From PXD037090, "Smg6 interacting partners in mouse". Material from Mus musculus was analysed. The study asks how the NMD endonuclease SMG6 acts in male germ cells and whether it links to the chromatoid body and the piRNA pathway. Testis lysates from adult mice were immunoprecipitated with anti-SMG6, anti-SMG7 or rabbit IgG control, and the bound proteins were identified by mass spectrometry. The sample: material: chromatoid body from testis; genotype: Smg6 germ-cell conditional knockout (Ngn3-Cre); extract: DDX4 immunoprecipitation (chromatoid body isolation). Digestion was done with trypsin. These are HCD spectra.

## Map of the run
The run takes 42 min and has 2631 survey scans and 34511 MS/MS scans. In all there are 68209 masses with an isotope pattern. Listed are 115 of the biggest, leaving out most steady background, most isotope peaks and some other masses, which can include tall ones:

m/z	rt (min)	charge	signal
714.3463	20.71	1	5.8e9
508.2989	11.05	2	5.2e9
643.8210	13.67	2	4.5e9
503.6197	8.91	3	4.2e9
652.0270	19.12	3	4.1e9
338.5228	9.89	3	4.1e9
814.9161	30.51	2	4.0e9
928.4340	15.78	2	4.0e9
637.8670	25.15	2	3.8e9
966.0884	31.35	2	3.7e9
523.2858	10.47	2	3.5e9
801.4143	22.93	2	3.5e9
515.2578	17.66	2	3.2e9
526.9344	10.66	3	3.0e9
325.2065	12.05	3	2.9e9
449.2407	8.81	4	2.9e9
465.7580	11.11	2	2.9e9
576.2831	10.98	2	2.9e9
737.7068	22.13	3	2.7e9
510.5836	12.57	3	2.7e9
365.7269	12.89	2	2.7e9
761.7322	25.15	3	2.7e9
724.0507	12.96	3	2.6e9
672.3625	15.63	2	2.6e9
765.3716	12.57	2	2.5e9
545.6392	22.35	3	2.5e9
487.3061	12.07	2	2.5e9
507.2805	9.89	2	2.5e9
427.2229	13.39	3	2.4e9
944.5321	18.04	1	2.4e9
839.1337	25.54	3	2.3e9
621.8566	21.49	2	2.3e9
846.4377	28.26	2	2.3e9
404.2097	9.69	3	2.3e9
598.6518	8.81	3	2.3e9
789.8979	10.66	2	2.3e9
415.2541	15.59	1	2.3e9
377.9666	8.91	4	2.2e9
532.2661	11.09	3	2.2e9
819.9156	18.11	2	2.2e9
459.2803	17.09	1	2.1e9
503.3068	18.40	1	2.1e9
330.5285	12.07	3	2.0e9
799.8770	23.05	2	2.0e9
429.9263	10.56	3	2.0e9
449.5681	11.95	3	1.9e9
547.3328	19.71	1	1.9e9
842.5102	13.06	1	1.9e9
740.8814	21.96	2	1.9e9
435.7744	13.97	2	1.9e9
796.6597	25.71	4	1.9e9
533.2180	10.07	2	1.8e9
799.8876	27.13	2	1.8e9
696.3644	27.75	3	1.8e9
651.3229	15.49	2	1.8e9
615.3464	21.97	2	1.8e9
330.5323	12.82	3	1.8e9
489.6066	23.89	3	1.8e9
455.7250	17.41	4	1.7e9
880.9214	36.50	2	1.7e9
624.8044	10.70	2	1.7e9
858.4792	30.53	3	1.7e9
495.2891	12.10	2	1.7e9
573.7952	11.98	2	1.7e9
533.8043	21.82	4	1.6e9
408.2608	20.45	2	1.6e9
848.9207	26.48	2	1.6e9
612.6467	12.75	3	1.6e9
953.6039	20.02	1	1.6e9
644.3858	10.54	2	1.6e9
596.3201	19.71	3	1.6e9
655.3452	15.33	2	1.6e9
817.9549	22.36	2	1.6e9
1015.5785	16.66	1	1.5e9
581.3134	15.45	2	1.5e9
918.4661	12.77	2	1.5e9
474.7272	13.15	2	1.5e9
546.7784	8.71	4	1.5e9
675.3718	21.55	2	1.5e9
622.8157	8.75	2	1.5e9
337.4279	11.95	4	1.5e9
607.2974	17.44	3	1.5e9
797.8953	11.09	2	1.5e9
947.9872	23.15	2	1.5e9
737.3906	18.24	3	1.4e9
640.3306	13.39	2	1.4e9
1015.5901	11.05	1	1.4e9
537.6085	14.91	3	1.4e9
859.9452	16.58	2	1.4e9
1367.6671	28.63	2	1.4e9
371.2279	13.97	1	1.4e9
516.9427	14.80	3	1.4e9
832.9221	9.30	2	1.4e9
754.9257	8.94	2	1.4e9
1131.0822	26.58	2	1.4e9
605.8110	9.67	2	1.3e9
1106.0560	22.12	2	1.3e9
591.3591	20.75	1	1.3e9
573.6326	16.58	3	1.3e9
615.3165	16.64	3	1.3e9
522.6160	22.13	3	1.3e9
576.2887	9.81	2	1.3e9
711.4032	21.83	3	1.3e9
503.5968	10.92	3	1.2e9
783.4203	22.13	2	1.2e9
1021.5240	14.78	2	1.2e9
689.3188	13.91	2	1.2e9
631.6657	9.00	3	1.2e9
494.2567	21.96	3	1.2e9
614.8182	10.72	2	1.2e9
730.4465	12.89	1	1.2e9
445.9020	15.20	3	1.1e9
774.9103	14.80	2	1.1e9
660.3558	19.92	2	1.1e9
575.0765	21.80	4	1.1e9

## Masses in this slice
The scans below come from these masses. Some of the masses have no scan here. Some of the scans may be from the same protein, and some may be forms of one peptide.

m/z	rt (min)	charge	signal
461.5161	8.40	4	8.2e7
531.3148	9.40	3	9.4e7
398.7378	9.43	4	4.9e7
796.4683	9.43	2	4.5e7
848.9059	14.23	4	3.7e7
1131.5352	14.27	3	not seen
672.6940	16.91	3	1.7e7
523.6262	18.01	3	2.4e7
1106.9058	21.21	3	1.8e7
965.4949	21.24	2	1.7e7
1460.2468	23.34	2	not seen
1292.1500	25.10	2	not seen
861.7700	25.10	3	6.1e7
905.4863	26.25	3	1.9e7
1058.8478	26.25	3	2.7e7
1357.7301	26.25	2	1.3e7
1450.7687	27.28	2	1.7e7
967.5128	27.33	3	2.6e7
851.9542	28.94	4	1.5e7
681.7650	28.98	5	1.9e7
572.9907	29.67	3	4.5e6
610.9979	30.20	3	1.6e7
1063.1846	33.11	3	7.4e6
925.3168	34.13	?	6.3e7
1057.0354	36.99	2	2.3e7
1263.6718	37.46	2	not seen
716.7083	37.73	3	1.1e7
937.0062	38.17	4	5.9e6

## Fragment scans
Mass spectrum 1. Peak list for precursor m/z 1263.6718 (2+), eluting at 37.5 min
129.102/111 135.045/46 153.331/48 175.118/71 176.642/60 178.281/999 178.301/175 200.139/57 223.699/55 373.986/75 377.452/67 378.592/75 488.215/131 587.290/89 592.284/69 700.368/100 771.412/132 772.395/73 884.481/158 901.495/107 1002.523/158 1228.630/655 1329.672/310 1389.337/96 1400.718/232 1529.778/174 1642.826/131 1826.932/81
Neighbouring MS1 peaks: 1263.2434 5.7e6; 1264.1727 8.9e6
Best candidate: MGVEAVIALLEATPETPAC[+57.0215]VVSLR
Confidence: secure, 99%
From: ATP-dependent 6-phosphofructokinase, platelet type (Pfkp, Q9WUA3)
Peaks accounted for:
mz,ion
175.118,y1
488.215,b5
587.290,b6
700.368,b7
771.412,b8
884.481,b9
901.495,y8
1002.523,y9
1228.630,y11
1329.672,y12
1400.718,y13
1529.778,y14
1642.826,y15
1826.932,y17

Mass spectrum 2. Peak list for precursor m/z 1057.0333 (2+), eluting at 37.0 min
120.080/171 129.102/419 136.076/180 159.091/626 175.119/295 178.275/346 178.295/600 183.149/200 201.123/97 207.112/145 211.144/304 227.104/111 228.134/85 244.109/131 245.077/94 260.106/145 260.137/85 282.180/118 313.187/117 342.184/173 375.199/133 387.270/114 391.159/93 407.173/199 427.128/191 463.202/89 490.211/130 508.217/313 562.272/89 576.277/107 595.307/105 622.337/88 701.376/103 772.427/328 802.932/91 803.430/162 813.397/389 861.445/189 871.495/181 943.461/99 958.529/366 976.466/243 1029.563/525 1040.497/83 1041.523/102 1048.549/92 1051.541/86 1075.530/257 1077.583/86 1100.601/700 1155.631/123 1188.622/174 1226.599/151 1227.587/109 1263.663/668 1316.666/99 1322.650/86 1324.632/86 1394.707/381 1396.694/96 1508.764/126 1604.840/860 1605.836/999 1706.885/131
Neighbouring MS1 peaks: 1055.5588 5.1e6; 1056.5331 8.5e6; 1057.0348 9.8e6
Best candidate: unassigned
Seems to contain ions of: YGWTPLMYAASVANAELVR (2+), giving y1 175.119, y3 387.270, b3 407.173, b4 508.217, y7 772.427, y8 871.495, y9 958.529, y10 1029.563, y11 1100.601, y12 1263.663, y13 1394.707, y15 1604.840

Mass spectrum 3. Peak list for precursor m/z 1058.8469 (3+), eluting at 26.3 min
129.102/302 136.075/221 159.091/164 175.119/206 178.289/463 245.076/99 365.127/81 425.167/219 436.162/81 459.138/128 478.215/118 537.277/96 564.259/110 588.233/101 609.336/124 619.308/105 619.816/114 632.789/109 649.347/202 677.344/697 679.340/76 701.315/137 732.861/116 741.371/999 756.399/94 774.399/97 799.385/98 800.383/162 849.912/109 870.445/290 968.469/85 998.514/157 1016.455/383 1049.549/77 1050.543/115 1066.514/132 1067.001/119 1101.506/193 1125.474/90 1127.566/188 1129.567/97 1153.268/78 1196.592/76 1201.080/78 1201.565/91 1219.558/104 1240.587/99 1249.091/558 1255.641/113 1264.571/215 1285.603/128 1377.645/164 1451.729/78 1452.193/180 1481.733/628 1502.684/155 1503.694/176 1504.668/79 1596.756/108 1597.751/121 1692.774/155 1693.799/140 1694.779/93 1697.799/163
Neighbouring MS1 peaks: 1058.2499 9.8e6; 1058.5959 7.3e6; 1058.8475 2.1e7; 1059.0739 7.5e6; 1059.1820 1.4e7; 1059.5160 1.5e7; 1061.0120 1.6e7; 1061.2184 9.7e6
Best candidate: KAGC[+57.0215]FLPPDDYLVTDPEQEKNFSFSLR picked at isotope +1
Confidence: secure, 99%
From: Mediator of DNA damage checkpoint protein 1 (Mdc1, Q5PSV9)
Peaks accounted for:
mz,ion
136.075,Imm-Y
175.119,y1
365.127,internal-GC[+57.0215]F
425.167,internal-PPDD
436.162,internal-AGC[+57.0215]F
564.259,b5
588.233,internal-PPDDY
609.336,y5
619.308,y10-H2O++
619.816,y10-NH3++
632.789,b11++
649.347,a6
677.344,b6
701.315,internal-PPDDYL
732.861,y12-NH3++
741.371,y12++
756.399,y6
774.399,b7
870.445,y7
968.469,b9-H2O
1101.506,b10
1127.566,y9
1240.587,y21-NH3++
1249.091,y21++
1255.641,y10
1264.571,b11
1377.645,b12
1481.733,y12
1596.756,y13
1597.751,y13 M+1
1692.774,b15
1697.799,y14

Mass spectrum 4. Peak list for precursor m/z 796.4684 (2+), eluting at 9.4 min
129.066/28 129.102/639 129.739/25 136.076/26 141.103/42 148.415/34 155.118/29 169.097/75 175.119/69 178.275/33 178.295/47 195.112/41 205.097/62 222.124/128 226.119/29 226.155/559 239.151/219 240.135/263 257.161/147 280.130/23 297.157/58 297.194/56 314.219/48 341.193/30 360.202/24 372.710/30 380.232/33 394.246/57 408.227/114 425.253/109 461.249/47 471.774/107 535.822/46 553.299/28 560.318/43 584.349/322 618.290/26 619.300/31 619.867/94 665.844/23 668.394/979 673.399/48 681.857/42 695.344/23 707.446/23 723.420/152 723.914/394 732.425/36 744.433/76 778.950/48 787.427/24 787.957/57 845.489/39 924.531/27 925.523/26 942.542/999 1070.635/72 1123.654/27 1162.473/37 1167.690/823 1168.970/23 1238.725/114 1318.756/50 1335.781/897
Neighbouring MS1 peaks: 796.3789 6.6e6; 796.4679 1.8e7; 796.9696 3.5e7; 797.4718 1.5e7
Best candidate: KQPAPKPTALVTQGR
Confidence: secure, 99%
From: Mediator of DNA damage checkpoint protein 1 (Mdc1, Q5PSV9)
Peaks accounted for:
mz,ion
141.103,internal-PA-CO
169.097,internal-PA
175.119,y1
226.119,internal-QP
226.155,internal-PK
239.151,b2-H2O
240.135,b2-NH3
257.161,b2
297.157,internal-QPA
297.194,internal-APK
360.202,y3
394.246,internal-PAPK
408.227,b4-NH3
425.253,b4
461.249,y4
471.774,y9++
535.822,y10++
560.318,y5
584.349,y11++
619.867,y12++
668.394,y13++
673.399,y6
723.420,y14-H2O++
723.914,y14-NH3++
732.425,y14++
744.433,y7
787.957,p-NH3++
845.489,y8
924.531,y9-H2O
925.523,y9-NH3
942.542,y9
1070.635,y10
1167.690,y11
1238.725,y12
1318.756,y13-NH3
1335.781,y13

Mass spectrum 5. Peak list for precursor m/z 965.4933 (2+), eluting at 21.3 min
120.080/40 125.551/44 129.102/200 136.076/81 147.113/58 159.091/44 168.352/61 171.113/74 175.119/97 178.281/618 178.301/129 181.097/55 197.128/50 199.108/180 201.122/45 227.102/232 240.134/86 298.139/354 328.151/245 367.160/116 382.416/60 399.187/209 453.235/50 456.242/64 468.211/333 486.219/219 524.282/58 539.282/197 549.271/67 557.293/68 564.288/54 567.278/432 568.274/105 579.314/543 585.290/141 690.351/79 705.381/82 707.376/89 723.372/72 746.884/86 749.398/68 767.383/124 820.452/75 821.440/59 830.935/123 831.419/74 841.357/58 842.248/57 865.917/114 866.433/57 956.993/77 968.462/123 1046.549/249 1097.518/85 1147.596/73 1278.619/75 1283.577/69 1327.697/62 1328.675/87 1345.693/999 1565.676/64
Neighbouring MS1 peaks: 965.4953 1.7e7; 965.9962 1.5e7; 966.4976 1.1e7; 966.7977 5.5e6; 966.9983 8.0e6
Best candidate: TPEASVPTTPELQPFTSK
Confidence: secure, 99%
From: Mediator of DNA damage checkpoint protein 1 (Mdc1, Q5PSV9)
Peaks accounted for:
mz,ion
120.080,Imm-F
129.102,y1-H2O
147.113,y1
171.113,a2
181.097,b2-H2O
197.128,internal-VP
199.108,b2
227.102,internal-PE
298.139,internal-PEA
328.151,b3
399.187,b4
468.211,b5-H2O
486.219,b5
557.293,a6
567.278,b6-H2O
579.314,y5
585.290,b6
690.351,y6-NH3
707.376,y6
820.452,y7
866.433,y16++
1046.549,y9
1147.596,y10
1327.697,y12-H2O
1328.675,y12-NH3
1345.693,y12

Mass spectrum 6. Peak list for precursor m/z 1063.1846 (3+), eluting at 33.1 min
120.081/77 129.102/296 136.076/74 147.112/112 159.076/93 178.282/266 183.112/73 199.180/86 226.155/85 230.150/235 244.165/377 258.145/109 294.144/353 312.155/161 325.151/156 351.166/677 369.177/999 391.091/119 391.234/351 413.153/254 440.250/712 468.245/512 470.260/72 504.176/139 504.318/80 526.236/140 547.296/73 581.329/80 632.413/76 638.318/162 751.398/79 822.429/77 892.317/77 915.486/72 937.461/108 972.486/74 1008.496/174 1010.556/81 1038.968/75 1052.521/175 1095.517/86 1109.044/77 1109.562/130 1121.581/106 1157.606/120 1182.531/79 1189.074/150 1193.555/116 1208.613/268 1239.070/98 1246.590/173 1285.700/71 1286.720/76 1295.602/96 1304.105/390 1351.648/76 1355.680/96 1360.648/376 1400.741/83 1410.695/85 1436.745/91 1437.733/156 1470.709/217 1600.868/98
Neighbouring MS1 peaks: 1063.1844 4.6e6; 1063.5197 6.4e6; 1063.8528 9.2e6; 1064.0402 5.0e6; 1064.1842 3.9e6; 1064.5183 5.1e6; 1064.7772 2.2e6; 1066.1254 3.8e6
Best candidate: no confident match

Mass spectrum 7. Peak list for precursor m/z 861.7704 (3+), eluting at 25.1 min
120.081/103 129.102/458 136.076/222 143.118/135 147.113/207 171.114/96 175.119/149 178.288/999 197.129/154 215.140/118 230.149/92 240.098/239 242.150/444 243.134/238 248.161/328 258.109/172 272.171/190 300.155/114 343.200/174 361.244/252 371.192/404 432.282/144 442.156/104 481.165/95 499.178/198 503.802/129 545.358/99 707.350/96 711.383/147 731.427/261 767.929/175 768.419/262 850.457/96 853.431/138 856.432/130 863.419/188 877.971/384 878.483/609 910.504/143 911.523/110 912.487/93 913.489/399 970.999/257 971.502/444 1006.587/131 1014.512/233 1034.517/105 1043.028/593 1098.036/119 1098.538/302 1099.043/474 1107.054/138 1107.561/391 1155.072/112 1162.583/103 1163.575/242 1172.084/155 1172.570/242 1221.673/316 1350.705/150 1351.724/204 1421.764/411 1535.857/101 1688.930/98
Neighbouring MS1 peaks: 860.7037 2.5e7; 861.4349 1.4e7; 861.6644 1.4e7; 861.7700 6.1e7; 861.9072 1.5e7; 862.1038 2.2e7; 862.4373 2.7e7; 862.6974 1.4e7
Best candidate: AGLEQGSDAGYLAESQKFGELALTK
Confidence: secure, 99%
From: Trifunctional enzyme subunit alpha, mitochondrial (Hadha, Q8BMS1)
Peaks accounted for:
mz,ion
120.081,Imm-F
129.102,y1-H2O
136.076,Imm-Y
143.118,internal-GL-CO
147.113,y1
171.114,internal-GL
197.129,internal-LT-H2O
215.140,internal-LT
230.149,y2-H2O
240.098,internal-EQ-H2O
242.150,b3
243.134,internal-LE
248.161,y2
258.109,internal-EQ
300.155,internal-GLE
343.200,a4
361.244,y3
371.192,b4
432.282,y4
503.802,y9++
545.358,y5
711.383,y13++
731.427,y7
767.929,y14++
877.971,y16++
878.483,y8
913.489,y17++
970.999,y18++
971.502,y18++ M+1
1006.587,y9
1014.512,y19++
1034.517,y20-NH3++
1043.028,y20++
1098.036,y21-H2O++
1098.538,y21-NH3++
1099.043,y21-NH3++ M+1
1107.054,y21++
1162.583,y22-H2O++
1221.673,y11
1350.705,y12
1421.764,y13

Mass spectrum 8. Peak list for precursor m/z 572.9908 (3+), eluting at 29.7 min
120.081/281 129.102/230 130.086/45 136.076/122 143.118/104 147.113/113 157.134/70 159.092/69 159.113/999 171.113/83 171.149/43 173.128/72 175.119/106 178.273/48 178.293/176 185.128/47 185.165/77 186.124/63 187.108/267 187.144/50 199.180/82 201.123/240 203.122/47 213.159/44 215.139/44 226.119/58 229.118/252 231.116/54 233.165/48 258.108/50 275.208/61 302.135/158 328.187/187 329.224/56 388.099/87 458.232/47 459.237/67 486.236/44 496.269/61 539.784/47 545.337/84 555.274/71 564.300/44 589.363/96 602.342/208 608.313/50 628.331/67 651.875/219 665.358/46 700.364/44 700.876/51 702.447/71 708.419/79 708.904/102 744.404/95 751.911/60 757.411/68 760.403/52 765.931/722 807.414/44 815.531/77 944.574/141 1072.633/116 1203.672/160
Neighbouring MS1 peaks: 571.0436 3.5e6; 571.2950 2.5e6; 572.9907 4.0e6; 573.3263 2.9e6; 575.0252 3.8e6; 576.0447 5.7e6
Best candidate: SVDLVMQELINTVKK
Confidence: secure, 99%
From: Dynamin-3 (Dnm3, Q8BZ98)
Peaks accounted for:
mz,ion
129.102,y1-H2O
130.086,y1-NH3
147.113,y1
159.113,a2
173.128,internal-TV-CO
185.165,internal-LV-CO
187.108,b2
201.123,internal-TV
203.122,internal-VM-CO
213.159,internal-LV
229.118,internal-DL
231.116,internal-VM
258.108,internal-QE
275.208,y2
302.135,b3
328.187,internal-VDL
496.269,b5-H2O
589.363,y5
602.342,y10++
651.875,y11++
702.447,y6
708.419,y12++
757.411,y13-NH3++
765.931,y13++
815.531,y7
944.574,y8
1072.633,y9
1203.672,y10

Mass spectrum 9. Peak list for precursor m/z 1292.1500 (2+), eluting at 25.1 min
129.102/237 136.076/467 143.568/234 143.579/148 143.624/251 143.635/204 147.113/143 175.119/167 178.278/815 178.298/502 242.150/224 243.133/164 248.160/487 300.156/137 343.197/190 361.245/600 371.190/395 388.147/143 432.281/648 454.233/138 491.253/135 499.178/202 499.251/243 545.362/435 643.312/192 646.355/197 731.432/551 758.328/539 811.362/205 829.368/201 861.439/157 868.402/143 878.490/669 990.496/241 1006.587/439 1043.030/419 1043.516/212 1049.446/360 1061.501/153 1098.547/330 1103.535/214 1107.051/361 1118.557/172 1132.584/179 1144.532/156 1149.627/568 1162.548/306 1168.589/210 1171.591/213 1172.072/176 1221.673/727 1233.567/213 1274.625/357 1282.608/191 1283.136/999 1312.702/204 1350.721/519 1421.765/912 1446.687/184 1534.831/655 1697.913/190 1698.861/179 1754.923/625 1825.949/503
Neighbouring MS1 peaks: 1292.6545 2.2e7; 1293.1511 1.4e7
The same neutral mass as scan 7, at another charge and at about the same time. The peaks in common include that scan's y7, y8, y9, y11, y12, y13, y20++ and y21++.
Best candidate: AGLEQGSDAGYLAESQKFGELALTK
Confidence: secure, 99%
From: Trifunctional enzyme subunit alpha, mitochondrial (Hadha, Q8BMS1)
Peaks accounted for:
mz,ion
129.102,y1-H2O
136.076,Imm-Y
147.113,y1
242.150,b3
243.133,internal-LE
248.160,y2
300.156,internal-GLE
343.197,a4
361.245,y3
371.190,b4
388.147,internal-QGSD
432.281,y4
499.251,b5
545.362,y5
643.312,b7
731.432,y7
758.328,b8
811.362,b9-H2O
829.368,b9
878.490,y8
1006.587,y9
1043.030,y20++
1049.446,b11
1098.547,y21-NH3++
1103.535,b22-NH3++
1107.051,y21++
1144.532,b12-H2O
1162.548,b12
1168.589,b23++
1171.591,y22++
1221.673,y11
1233.567,b13
1283.136,p-H2O++
1350.721,y12
1421.765,y13
1534.831,y14
1697.913,y15
1754.923,y16
1825.949,y17

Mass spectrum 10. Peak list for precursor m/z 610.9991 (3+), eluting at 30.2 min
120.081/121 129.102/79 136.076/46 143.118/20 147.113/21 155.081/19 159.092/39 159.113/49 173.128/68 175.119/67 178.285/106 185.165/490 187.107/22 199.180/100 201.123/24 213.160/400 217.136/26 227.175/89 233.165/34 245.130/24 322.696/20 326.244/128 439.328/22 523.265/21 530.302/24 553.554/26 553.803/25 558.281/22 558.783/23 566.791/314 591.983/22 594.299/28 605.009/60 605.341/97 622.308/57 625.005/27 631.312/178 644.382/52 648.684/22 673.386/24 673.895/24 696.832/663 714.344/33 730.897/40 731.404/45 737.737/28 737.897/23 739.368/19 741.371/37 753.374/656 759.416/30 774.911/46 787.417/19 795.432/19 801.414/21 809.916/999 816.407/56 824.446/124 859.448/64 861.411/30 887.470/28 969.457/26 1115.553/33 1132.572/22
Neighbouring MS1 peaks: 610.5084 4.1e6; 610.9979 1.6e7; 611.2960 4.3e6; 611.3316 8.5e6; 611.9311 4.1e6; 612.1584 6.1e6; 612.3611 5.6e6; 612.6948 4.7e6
Best candidate: LVILMEPFEDALRER
Confidence: secure, 99%
From: Long-chain-fatty-acid--CoA ligase 6 (Acsl6, Q91WC3)
Peaks accounted for:
mz,ion
120.081,Imm-F
175.119,y1
185.165,a2
199.180,internal-IL-CO
213.160,b2
217.136,internal-LM-CO
227.175,internal-IL
245.130,internal-LM
322.696,y5++
326.244,b3
439.328,b4
558.281,y9-NH3++
558.783,y9-NH3++ M+1
566.791,y9++
622.308,y10-H2O++
631.312,y10++
644.382,y5
696.832,y11++
753.374,y12++
759.416,y6
809.916,y13++
859.448,y14++
1115.553,y9-NH3
1132.572,y9

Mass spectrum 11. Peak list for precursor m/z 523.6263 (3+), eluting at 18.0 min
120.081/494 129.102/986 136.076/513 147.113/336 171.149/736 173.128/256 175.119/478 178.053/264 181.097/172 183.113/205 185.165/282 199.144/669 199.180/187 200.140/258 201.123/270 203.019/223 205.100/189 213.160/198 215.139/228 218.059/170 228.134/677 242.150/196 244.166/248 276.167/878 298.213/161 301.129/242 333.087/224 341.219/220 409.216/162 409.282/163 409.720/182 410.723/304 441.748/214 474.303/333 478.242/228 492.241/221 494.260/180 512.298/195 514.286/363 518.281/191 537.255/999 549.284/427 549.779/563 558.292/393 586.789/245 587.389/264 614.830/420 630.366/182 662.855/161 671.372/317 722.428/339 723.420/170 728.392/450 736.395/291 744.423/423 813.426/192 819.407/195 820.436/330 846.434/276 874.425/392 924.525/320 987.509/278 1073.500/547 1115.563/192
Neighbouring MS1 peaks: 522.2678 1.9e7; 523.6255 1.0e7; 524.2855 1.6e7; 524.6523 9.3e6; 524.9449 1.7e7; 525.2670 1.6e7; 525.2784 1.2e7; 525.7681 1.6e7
Best candidate: INLIQIDETEKPR
Confidence: secure, 99%
From: Testis expressed gene 16 (Tex16, F6Z198)
Peaks accounted for:
mz,ion
175.119,y1
200.140,a2
228.134,b2
341.219,b3
494.260,y8++
549.284,y9-H2O++
549.779,y9-NH3++
558.292,y9++
614.830,y10++
662.855,y11-NH3++
671.372,y11++
728.392,y12++
874.425,y7
987.509,y8
1115.563,y9

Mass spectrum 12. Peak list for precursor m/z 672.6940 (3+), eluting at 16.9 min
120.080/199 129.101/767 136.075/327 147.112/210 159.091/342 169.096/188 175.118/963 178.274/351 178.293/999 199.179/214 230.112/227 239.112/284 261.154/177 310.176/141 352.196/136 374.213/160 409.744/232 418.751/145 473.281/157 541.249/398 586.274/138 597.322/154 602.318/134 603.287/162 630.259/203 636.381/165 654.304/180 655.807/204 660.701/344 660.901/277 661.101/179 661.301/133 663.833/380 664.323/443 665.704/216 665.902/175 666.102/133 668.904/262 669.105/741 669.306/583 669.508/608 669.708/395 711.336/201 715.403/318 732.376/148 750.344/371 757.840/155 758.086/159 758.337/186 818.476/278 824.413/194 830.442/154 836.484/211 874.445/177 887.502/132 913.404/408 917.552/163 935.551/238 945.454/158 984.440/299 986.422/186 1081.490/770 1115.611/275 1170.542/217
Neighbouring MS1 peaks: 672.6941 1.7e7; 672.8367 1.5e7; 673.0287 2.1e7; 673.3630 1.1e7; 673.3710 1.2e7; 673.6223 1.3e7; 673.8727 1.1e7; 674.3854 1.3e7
Best candidate: KVTHAVVTVPAYFNDAQR
Confidence: secure, 99%
From: Endoplasmic reticulum chaperone BiP (Hspa5, P20029)
Peaks accounted for:
mz,ion
120.080,Imm-F
136.075,Imm-Y
175.118,y1
310.176,b6-NH3++
374.213,y3
409.744,b8-H2O++
418.751,b8++
541.249,y9++
603.287,y5
636.381,b6
750.344,y6
818.476,b8-H2O
836.484,b8
913.404,y7
917.552,b9-H2O
935.551,b9
984.440,y8
1081.490,y9

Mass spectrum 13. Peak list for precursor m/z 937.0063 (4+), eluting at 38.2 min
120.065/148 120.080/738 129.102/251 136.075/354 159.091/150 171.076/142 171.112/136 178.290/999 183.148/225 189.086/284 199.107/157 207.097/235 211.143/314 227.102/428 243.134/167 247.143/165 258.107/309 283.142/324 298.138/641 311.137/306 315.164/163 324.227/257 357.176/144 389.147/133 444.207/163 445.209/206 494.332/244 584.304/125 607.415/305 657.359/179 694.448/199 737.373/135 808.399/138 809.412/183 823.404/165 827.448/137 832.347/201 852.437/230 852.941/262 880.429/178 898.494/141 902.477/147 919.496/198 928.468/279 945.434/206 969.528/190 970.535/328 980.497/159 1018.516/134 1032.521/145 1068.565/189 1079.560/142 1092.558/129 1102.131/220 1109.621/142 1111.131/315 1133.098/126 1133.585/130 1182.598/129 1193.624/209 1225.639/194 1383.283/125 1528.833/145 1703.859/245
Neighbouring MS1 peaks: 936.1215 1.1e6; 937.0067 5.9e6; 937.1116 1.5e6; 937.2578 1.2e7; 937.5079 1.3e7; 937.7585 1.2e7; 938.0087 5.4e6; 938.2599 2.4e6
Best candidate: LGLPLLSPEFLLTGVLKQEATPEAFVLSNLEMSST
Confidence: uncertain, 60%
From: Mediator of DNA damage checkpoint protein 1 (Mdc1, Q5PSV9), if the peptide is right
Peaks accounted for:
mz,ion
120.065,y1
120.080,Imm-F
171.112,b2
189.086,y2-H2O
207.097,y2
298.138,internal-PEA
315.164,internal-LSN
324.227,internal-LPL
357.176,internal-NLE
444.207,internal-SNLE
445.209,internal-PEAF
494.332,b5
607.415,b6
657.359,internal-PEAFVL
694.448,b7
1102.131,b21-H2O++

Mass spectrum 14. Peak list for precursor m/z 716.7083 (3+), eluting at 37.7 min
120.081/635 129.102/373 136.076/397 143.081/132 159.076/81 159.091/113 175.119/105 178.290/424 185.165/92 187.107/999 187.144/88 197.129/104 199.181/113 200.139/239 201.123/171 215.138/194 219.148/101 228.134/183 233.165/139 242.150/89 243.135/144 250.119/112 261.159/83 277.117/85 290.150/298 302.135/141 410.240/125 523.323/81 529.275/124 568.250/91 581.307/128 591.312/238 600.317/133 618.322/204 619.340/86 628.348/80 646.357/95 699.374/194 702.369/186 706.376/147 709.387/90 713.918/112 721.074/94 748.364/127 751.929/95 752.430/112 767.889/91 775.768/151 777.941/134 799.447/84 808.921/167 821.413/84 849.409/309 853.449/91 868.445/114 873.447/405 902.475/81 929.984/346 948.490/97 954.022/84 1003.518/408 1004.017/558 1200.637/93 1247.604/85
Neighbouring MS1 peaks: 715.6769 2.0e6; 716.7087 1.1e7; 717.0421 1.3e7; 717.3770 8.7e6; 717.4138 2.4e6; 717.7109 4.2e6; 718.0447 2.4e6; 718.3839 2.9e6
Best candidate: unassigned

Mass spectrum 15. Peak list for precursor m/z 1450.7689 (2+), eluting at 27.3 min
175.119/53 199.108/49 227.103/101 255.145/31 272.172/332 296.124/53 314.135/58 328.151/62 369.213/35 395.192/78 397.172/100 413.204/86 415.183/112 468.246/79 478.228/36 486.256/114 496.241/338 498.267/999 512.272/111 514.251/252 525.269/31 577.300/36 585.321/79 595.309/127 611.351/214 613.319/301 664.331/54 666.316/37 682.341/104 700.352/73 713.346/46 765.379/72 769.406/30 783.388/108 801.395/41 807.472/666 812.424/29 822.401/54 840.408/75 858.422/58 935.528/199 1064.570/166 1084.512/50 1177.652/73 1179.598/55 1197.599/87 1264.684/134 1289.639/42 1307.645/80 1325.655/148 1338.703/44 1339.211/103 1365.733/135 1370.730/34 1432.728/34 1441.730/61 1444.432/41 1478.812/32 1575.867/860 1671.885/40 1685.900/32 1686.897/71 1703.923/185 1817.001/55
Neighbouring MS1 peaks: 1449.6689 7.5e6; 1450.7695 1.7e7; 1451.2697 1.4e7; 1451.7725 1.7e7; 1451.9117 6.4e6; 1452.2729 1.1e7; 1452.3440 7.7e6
Best candidate: TPESVVSTGPELQPLTSIEQPVIPEPR
Confidence: secure, 99%
From: Mediator of DNA damage checkpoint protein 1 (Mdc1, Q5PSV9)
Peaks accounted for:
mz,ion
175.119,y1
199.108,b2
227.103,internal-PE
255.145,y2-NH3
272.172,y2
296.124,internal-PES-H2O
314.135,internal-PES
328.151,b3
397.172,b4-H2O
413.204,internal-PESV
415.183,b4
468.246,internal-PELQ
486.256,a5
496.241,b5-H2O
498.267,y4
512.272,internal-PESVV
514.251,b5
585.321,a6
595.309,b6-H2O
611.351,y5
613.319,b6
682.341,b7-H2O
700.352,b7
783.388,b8-H2O
801.395,b8
807.472,y7
840.408,b9-H2O
858.422,b9
935.528,y8
1064.570,y9
1084.512,b11
1177.652,y10
1179.598,b12-H2O
1197.599,b12
1264.684,y11
1307.645,b13-H2O
1325.655,b13
1365.733,y12
1478.812,y13
1575.867,y14
1685.900,y15-H2O
1686.897,y15-NH3
1703.923,y15
1817.001,y16

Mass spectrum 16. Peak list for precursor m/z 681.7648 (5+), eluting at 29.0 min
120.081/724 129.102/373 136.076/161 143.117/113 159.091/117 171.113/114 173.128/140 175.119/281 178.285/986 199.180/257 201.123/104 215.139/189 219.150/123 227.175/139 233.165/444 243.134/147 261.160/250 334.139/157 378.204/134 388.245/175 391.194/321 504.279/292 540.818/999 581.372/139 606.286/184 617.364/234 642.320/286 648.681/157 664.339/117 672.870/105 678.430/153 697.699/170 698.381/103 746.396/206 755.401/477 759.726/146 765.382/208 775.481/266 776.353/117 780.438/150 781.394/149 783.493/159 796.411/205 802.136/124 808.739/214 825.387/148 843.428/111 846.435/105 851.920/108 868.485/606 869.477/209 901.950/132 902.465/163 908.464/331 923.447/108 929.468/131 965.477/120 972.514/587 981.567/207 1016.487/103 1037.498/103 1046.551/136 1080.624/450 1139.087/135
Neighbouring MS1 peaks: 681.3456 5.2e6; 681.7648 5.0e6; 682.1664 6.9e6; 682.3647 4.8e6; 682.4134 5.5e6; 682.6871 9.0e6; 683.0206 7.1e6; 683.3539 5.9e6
Best candidate: LRDQELILFADFPC[+57.0215]QYHRLDVPPPLVPR
Confidence: probable, 90%
From: Mediator of DNA damage checkpoint protein 1 (Mdc1, Q5PSV9)
Peaks accounted for:
mz,ion
120.081,Imm-F
136.076,Imm-Y
175.119,y1
334.139,internal-FAD
378.204,b6++
388.245,y7++
581.372,y5
642.320,b5
648.681,y16+++
678.430,y6
697.699,y17+++
755.401,b6
759.726,y19+++
775.481,y7
808.739,y20+++
846.435,y21+++
868.485,b7
972.514,y16++
981.567,b8
1139.087,y19++

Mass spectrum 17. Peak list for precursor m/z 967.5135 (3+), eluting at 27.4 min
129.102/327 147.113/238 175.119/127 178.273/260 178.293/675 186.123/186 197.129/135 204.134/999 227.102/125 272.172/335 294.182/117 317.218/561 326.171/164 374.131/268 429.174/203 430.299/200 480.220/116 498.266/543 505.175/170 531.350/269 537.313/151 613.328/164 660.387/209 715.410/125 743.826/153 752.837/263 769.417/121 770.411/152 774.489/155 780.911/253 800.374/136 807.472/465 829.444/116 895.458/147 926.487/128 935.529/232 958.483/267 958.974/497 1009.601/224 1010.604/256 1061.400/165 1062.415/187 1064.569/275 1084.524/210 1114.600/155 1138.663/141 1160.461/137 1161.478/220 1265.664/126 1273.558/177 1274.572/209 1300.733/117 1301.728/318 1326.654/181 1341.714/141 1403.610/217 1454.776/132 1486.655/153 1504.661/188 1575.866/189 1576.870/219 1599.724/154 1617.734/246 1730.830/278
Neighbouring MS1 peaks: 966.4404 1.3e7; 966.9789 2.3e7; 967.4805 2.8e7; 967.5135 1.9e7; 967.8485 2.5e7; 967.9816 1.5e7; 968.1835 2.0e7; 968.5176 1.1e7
Same neutral mass as scan 15, at another charge and at about the same time. Recurring here: scan 15's b11, y1, y2, y4, y7, y8, y9 and y14.
Best candidate: TPESVVSTGPELQPLTSIEQPVIPEPR
Confidence: probable, 90%
From: Mediator of DNA damage checkpoint protein 1 (Mdc1, Q5PSV9)
Peaks accounted for:
mz,ion
175.119,y1
272.172,y2
498.266,y4
807.472,y7
935.529,y8
1064.569,y9
1084.524,b11
1575.866,y14
1576.870,y14 M+1

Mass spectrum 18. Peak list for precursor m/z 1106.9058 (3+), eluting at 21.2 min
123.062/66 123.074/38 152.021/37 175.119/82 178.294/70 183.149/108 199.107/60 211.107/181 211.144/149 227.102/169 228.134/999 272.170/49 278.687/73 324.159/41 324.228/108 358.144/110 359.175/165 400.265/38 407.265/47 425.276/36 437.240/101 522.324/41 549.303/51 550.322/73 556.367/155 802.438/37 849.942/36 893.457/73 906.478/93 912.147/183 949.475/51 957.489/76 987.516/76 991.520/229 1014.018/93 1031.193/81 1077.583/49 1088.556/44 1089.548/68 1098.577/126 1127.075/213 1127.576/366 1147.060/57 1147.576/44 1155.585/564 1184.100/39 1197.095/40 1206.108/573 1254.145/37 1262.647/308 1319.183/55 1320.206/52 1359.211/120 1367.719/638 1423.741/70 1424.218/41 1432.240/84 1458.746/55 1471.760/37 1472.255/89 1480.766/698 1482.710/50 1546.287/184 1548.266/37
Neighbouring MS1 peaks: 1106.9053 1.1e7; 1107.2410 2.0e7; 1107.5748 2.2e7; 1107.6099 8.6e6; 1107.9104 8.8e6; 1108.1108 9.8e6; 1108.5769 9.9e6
Best candidate: VQMPEPLLTGPEIQSPTSTEQSVTPDRKPR
Confidence: secure, 99%
From: Mediator of DNA damage checkpoint protein 1 (Mdc1, Q5PSV9)
Peaks accounted for:
mz,ion
175.119,y1
183.149,internal-PL-CO
199.107,internal-PT
211.107,b2-NH3
211.144,internal-PL
227.102,internal-PE
228.134,b2
272.170,y2
278.687,y4++
324.228,internal-PLL
358.144,internal-MPE
359.175,b3
400.265,y3
425.276,internal-PLLT
437.240,internal-PEPL
550.322,internal-PEPLL
556.367,y4
849.942,y15++
893.457,y16++
957.489,y17++
987.516,y27+++
991.520,b9-H2O
1014.018,y18++
1031.193,y28+++
1127.075,y20++
1127.576,y20++ M+1
1155.585,y21++
1197.095,y22-H2O++
1206.108,y22++
1254.145,y23-NH3++
1262.647,y23++
1319.183,y24++
1359.211,y25-NH3++
1367.719,y25++
1432.240,y26++
1471.760,y27-H2O++
1472.255,y27-NH3++
1480.766,y27++
1546.287,y28++

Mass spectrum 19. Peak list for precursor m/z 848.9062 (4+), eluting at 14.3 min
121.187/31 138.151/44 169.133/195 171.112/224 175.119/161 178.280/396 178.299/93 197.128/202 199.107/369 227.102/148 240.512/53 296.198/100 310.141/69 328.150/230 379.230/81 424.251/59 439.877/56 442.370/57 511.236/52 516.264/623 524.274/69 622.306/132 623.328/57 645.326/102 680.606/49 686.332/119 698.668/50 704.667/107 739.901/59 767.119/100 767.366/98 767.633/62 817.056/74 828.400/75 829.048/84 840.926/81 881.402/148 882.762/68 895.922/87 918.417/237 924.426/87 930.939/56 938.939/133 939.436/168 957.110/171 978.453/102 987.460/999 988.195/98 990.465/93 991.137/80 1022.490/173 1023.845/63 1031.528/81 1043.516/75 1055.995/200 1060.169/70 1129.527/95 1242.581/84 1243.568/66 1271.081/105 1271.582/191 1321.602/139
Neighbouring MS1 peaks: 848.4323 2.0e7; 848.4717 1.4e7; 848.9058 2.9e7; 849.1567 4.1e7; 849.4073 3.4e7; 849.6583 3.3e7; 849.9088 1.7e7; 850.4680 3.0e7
Best candidate: TPEPVVQTGPEFHPSTSTEQPDTREPSSQAR
Confidence: secure, 99%
From: Mediator of DNA damage checkpoint protein 1 (Mdc1, Q5PSV9)
Peaks accounted for:
mz,ion
169.133,internal-PV-CO
171.112,a2
175.119,y1
197.128,internal-PV
199.107,b2
227.102,internal-PE
296.198,internal-PVV
310.141,b3-H2O
328.150,b3
516.264,y9++
524.274,b5
622.306,y11++
623.328,b6
645.326,y6
686.332,y12++
767.119,y28++++
767.366,y28++++ M+1
881.402,y24+++
938.939,y17++
939.436,y17++ M+1
957.110,y26+++
978.453,y18-H2O++
987.460,y18++
1022.490,y28+++
1031.528,y9
1055.995,y19++
1129.527,y20++
1242.581,y22++
1271.081,y23++
1271.582,y23++ M+1
1321.602,y24++

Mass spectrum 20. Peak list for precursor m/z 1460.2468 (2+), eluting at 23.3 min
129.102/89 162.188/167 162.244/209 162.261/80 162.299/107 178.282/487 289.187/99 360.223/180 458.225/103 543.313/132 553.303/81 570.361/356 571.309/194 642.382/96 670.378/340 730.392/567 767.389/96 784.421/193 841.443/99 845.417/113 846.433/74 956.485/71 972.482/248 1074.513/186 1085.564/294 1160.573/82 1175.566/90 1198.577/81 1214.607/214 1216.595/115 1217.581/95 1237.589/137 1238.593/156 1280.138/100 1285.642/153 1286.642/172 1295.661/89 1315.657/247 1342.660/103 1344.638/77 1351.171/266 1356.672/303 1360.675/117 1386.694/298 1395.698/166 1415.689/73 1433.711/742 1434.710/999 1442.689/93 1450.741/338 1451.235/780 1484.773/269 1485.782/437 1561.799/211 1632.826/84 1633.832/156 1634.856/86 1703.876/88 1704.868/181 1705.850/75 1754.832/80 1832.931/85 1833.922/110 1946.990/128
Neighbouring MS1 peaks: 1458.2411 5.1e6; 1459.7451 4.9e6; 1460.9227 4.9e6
Best candidate: SAAPGGGSVAAAVAALGAALASMVGQMTYGRR
Confidence: uncertain, 60%
From: Formimidoyltransferase-cyclodeaminase (Ftcd, Q91XD4), if the peptide is right
Peaks accounted for:
mz,ion
1198.577,y10
1356.672,y12
1450.741,b19
1451.235,p-H2O++
1634.856,b21
1703.876,b22-H2O

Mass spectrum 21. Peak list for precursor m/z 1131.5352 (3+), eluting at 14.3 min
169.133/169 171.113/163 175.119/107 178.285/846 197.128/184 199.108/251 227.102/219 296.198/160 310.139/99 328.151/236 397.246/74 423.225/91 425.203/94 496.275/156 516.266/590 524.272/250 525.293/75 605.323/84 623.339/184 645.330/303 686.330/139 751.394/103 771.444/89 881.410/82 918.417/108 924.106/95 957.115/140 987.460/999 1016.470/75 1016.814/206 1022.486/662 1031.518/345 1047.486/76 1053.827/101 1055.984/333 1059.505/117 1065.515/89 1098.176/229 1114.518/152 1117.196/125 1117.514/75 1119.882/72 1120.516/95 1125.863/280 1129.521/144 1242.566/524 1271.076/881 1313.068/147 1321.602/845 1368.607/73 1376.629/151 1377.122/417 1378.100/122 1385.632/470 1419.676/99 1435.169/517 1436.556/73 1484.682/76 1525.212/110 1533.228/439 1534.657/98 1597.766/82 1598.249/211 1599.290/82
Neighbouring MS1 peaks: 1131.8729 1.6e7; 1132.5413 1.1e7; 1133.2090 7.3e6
The same neutral mass as scan 19, at another charge and at about the same time. The peaks in common include scan 19's y12++, y18++, y19++, y20++, y22++, y23++, y24++ and y28+++.
Best candidate: TPEPVVQTGPEFHPSTSTEQPDTREPSSQAR
Confidence: secure, 99%
From: Mediator of DNA damage checkpoint protein 1 (Mdc1, Q5PSV9)
Peaks accounted for:
mz,ion
169.133,internal-PV-CO
171.113,a2
175.119,y1
197.128,internal-PV
199.108,b2
227.102,internal-PE
296.198,internal-PVV
310.139,b3-H2O
328.151,b3
423.225,internal-PEPV
425.203,b4
496.275,a5
516.266,y9++
524.272,b5
605.323,b6-H2O
623.339,b6
645.330,y6
686.330,y12++
751.394,b7
987.460,y18++
1022.486,y28+++
1031.518,y9
1047.486,y19-NH3++
1055.984,y19++
1120.516,y20-H2O++
1125.863,p-NH3+++
1129.521,y20++
1242.566,y22++
1271.076,y23++
1321.602,y24++
1376.629,y25-H2O++
1377.122,y25-NH3++
1385.632,y25++
1419.676,b13
1435.169,y26++
1484.682,y27++
1533.228,y28++
1597.766,y29++

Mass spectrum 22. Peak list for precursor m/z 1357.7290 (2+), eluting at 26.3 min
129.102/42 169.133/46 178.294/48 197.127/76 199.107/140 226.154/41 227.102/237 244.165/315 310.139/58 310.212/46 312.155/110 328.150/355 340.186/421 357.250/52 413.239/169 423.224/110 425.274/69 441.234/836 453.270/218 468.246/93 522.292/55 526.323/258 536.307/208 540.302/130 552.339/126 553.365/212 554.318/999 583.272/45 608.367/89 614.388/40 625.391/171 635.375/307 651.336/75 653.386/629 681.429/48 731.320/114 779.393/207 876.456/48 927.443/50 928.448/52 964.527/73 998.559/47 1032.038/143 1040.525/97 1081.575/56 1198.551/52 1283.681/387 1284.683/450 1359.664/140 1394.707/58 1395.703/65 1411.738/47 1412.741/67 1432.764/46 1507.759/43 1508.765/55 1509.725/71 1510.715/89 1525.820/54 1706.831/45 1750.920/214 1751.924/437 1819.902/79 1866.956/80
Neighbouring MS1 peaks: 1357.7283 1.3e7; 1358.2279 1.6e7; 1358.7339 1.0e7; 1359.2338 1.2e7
Best candidate: TPELIVPVDPELQPSTSTEQPVIPK
Confidence: secure, 99%
From: Mediator of DNA damage checkpoint protein 1 (Mdc1, Q5PSV9)
Peaks accounted for:
mz,ion
129.102,y1-H2O
169.133,internal-VP-CO
197.127,internal-VP
199.107,b2
226.154,y2-H2O
227.102,internal-PE
244.165,y2
310.139,b3-H2O
310.212,internal-IVP
312.155,internal-PVD
328.150,b3
340.186,internal-PEL
357.250,y3
413.239,a4
423.224,b4-H2O
441.234,b4
453.270,internal-PELI
468.246,internal-PELQ
526.323,a5
536.307,b5-H2O
552.339,internal-PELIV
553.365,y5
554.318,b5
625.391,a6
635.375,b6-H2O
651.336,internal-PVDPEL
653.386,b6
681.429,y6
964.527,b9
998.559,y9
1283.681,y12
1284.683,y12 M+1
1394.707,y13-NH3
1395.703,y13-NH3 M+1
1411.738,y13
1412.741,y13 M+1
1750.920,y16
1751.924,y16 M+1

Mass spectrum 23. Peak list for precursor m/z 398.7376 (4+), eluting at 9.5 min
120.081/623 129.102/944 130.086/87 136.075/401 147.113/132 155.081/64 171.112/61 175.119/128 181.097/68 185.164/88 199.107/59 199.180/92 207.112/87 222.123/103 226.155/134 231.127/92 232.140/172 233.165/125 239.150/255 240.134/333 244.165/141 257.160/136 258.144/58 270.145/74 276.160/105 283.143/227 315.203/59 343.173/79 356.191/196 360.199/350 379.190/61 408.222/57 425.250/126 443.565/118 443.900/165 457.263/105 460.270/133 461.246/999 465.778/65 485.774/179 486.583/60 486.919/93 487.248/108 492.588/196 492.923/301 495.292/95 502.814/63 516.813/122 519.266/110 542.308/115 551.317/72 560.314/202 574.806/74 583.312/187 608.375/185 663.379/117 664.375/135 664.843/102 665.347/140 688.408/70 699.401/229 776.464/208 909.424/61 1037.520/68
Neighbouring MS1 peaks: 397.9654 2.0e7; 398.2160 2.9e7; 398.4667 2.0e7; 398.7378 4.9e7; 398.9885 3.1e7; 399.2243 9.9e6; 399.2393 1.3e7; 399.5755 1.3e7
The same neutral mass as scan 4, in a different charge state and at about the same time. The peaks in common include scan 4's b2, b4, y1, y3, y4 and y5.
Best candidate: KQPAPKPTALVTQGR
Confidence: secure, 99%
From: Mediator of DNA damage checkpoint protein 1 (Mdc1, Q5PSV9)
Peaks accounted for:
mz,ion
120.081,b2-H2O++
175.119,y1
222.123,y4-H2O++
231.127,y4++
232.140,y2
239.150,b2-H2O
240.134,b2-NH3
257.160,b2
270.145,internal-PTA
343.173,y3-NH3
360.199,y3
408.222,b4-NH3
425.250,b4
460.270,b9++
461.246,y4
495.292,internal-PKPTA
516.813,b10++
542.308,y5-H2O
560.314,y5
608.375,internal-PKPTAL

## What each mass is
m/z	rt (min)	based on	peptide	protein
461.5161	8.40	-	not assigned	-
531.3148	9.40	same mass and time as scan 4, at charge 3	KQPAPKPTALVTQGR	Mdc1
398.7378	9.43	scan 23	KQPAPKPTALVTQGR	Mdc1
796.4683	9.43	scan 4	KQPAPKPTALVTQGR	Mdc1
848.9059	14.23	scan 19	TPEPVVQTGPEFHPSTSTEQPDTREPSSQAR	Mdc1
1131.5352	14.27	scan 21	TPEPVVQTGPEFHPSTSTEQPDTREPSSQAR	Mdc1
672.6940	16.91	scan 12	KVTHAVVTVPAYFNDAQR	Hspa5
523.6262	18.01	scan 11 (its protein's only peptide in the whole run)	INLIQIDETEKPR	Tex16 (rests on one peptide)
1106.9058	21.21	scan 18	VQMPEPLLTGPEIQSPTSTEQSVTPDRKPR	Mdc1
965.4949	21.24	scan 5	TPEASVPTTPELQPFTSK	Mdc1
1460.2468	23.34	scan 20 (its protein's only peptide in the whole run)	SAAPGGGSVAAAVAALGAALASMVGQMTYGRR (uncertain)	Ftcd, if the peptide is right (rests on one peptide)
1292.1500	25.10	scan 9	AGLEQGSDAGYLAESQKFGELALTK	Hadha
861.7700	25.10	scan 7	AGLEQGSDAGYLAESQKFGELALTK	Hadha
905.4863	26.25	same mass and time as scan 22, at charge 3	TPELIVPVDPELQPSTSTEQPVIPK	Mdc1
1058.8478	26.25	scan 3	KAGC[+57.0215]FLPPDDYLVTDPEQEKNFSFSLR picked at isotope +1	Mdc1
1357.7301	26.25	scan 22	TPELIVPVDPELQPSTSTEQPVIPK	Mdc1
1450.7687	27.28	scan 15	TPESVVSTGPELQPLTSIEQPVIPEPR	Mdc1
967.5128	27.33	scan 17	TPESVVSTGPELQPLTSIEQPVIPEPR	Mdc1
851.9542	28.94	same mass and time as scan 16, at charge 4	LRDQELILFADFPC[+57.0215]QYHRLDVPPPLVPR	Mdc1
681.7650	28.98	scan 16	LRDQELILFADFPC[+57.0215]QYHRLDVPPPLVPR	Mdc1
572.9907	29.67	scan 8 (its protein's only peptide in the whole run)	SVDLVMQELINTVKK	Dnm3 (rests on one peptide)
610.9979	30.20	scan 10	LVILMEPFEDALRER	Acsl6
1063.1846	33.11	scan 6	not assigned	-
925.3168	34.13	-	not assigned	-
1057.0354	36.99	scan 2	not assigned	-
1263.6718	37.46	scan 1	MGVEAVIALLEATPETPAC[+57.0215]VVSLR	Pfkp
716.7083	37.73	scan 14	not assigned	-
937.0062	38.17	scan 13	LGLPLLSPEFLLTGVLKQEATPEAFVLSNLEMSST (uncertain)	Mdc1, if the peptide is right

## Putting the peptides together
- Scans 3, 4, 5, 15, 16, 17, 18, 19, 21, 22 and 23: 8 peptides of Mediator of DNA damage checkpoint protein 1 (Mdc1, Q5PSV9). These scans cover residues 115-142, 1056-1080, 1090-1119, 1173-1199, 1252-1282, 1290-1322 and 1576-1602 of its 1707 residues. Scan 13 may belong here too.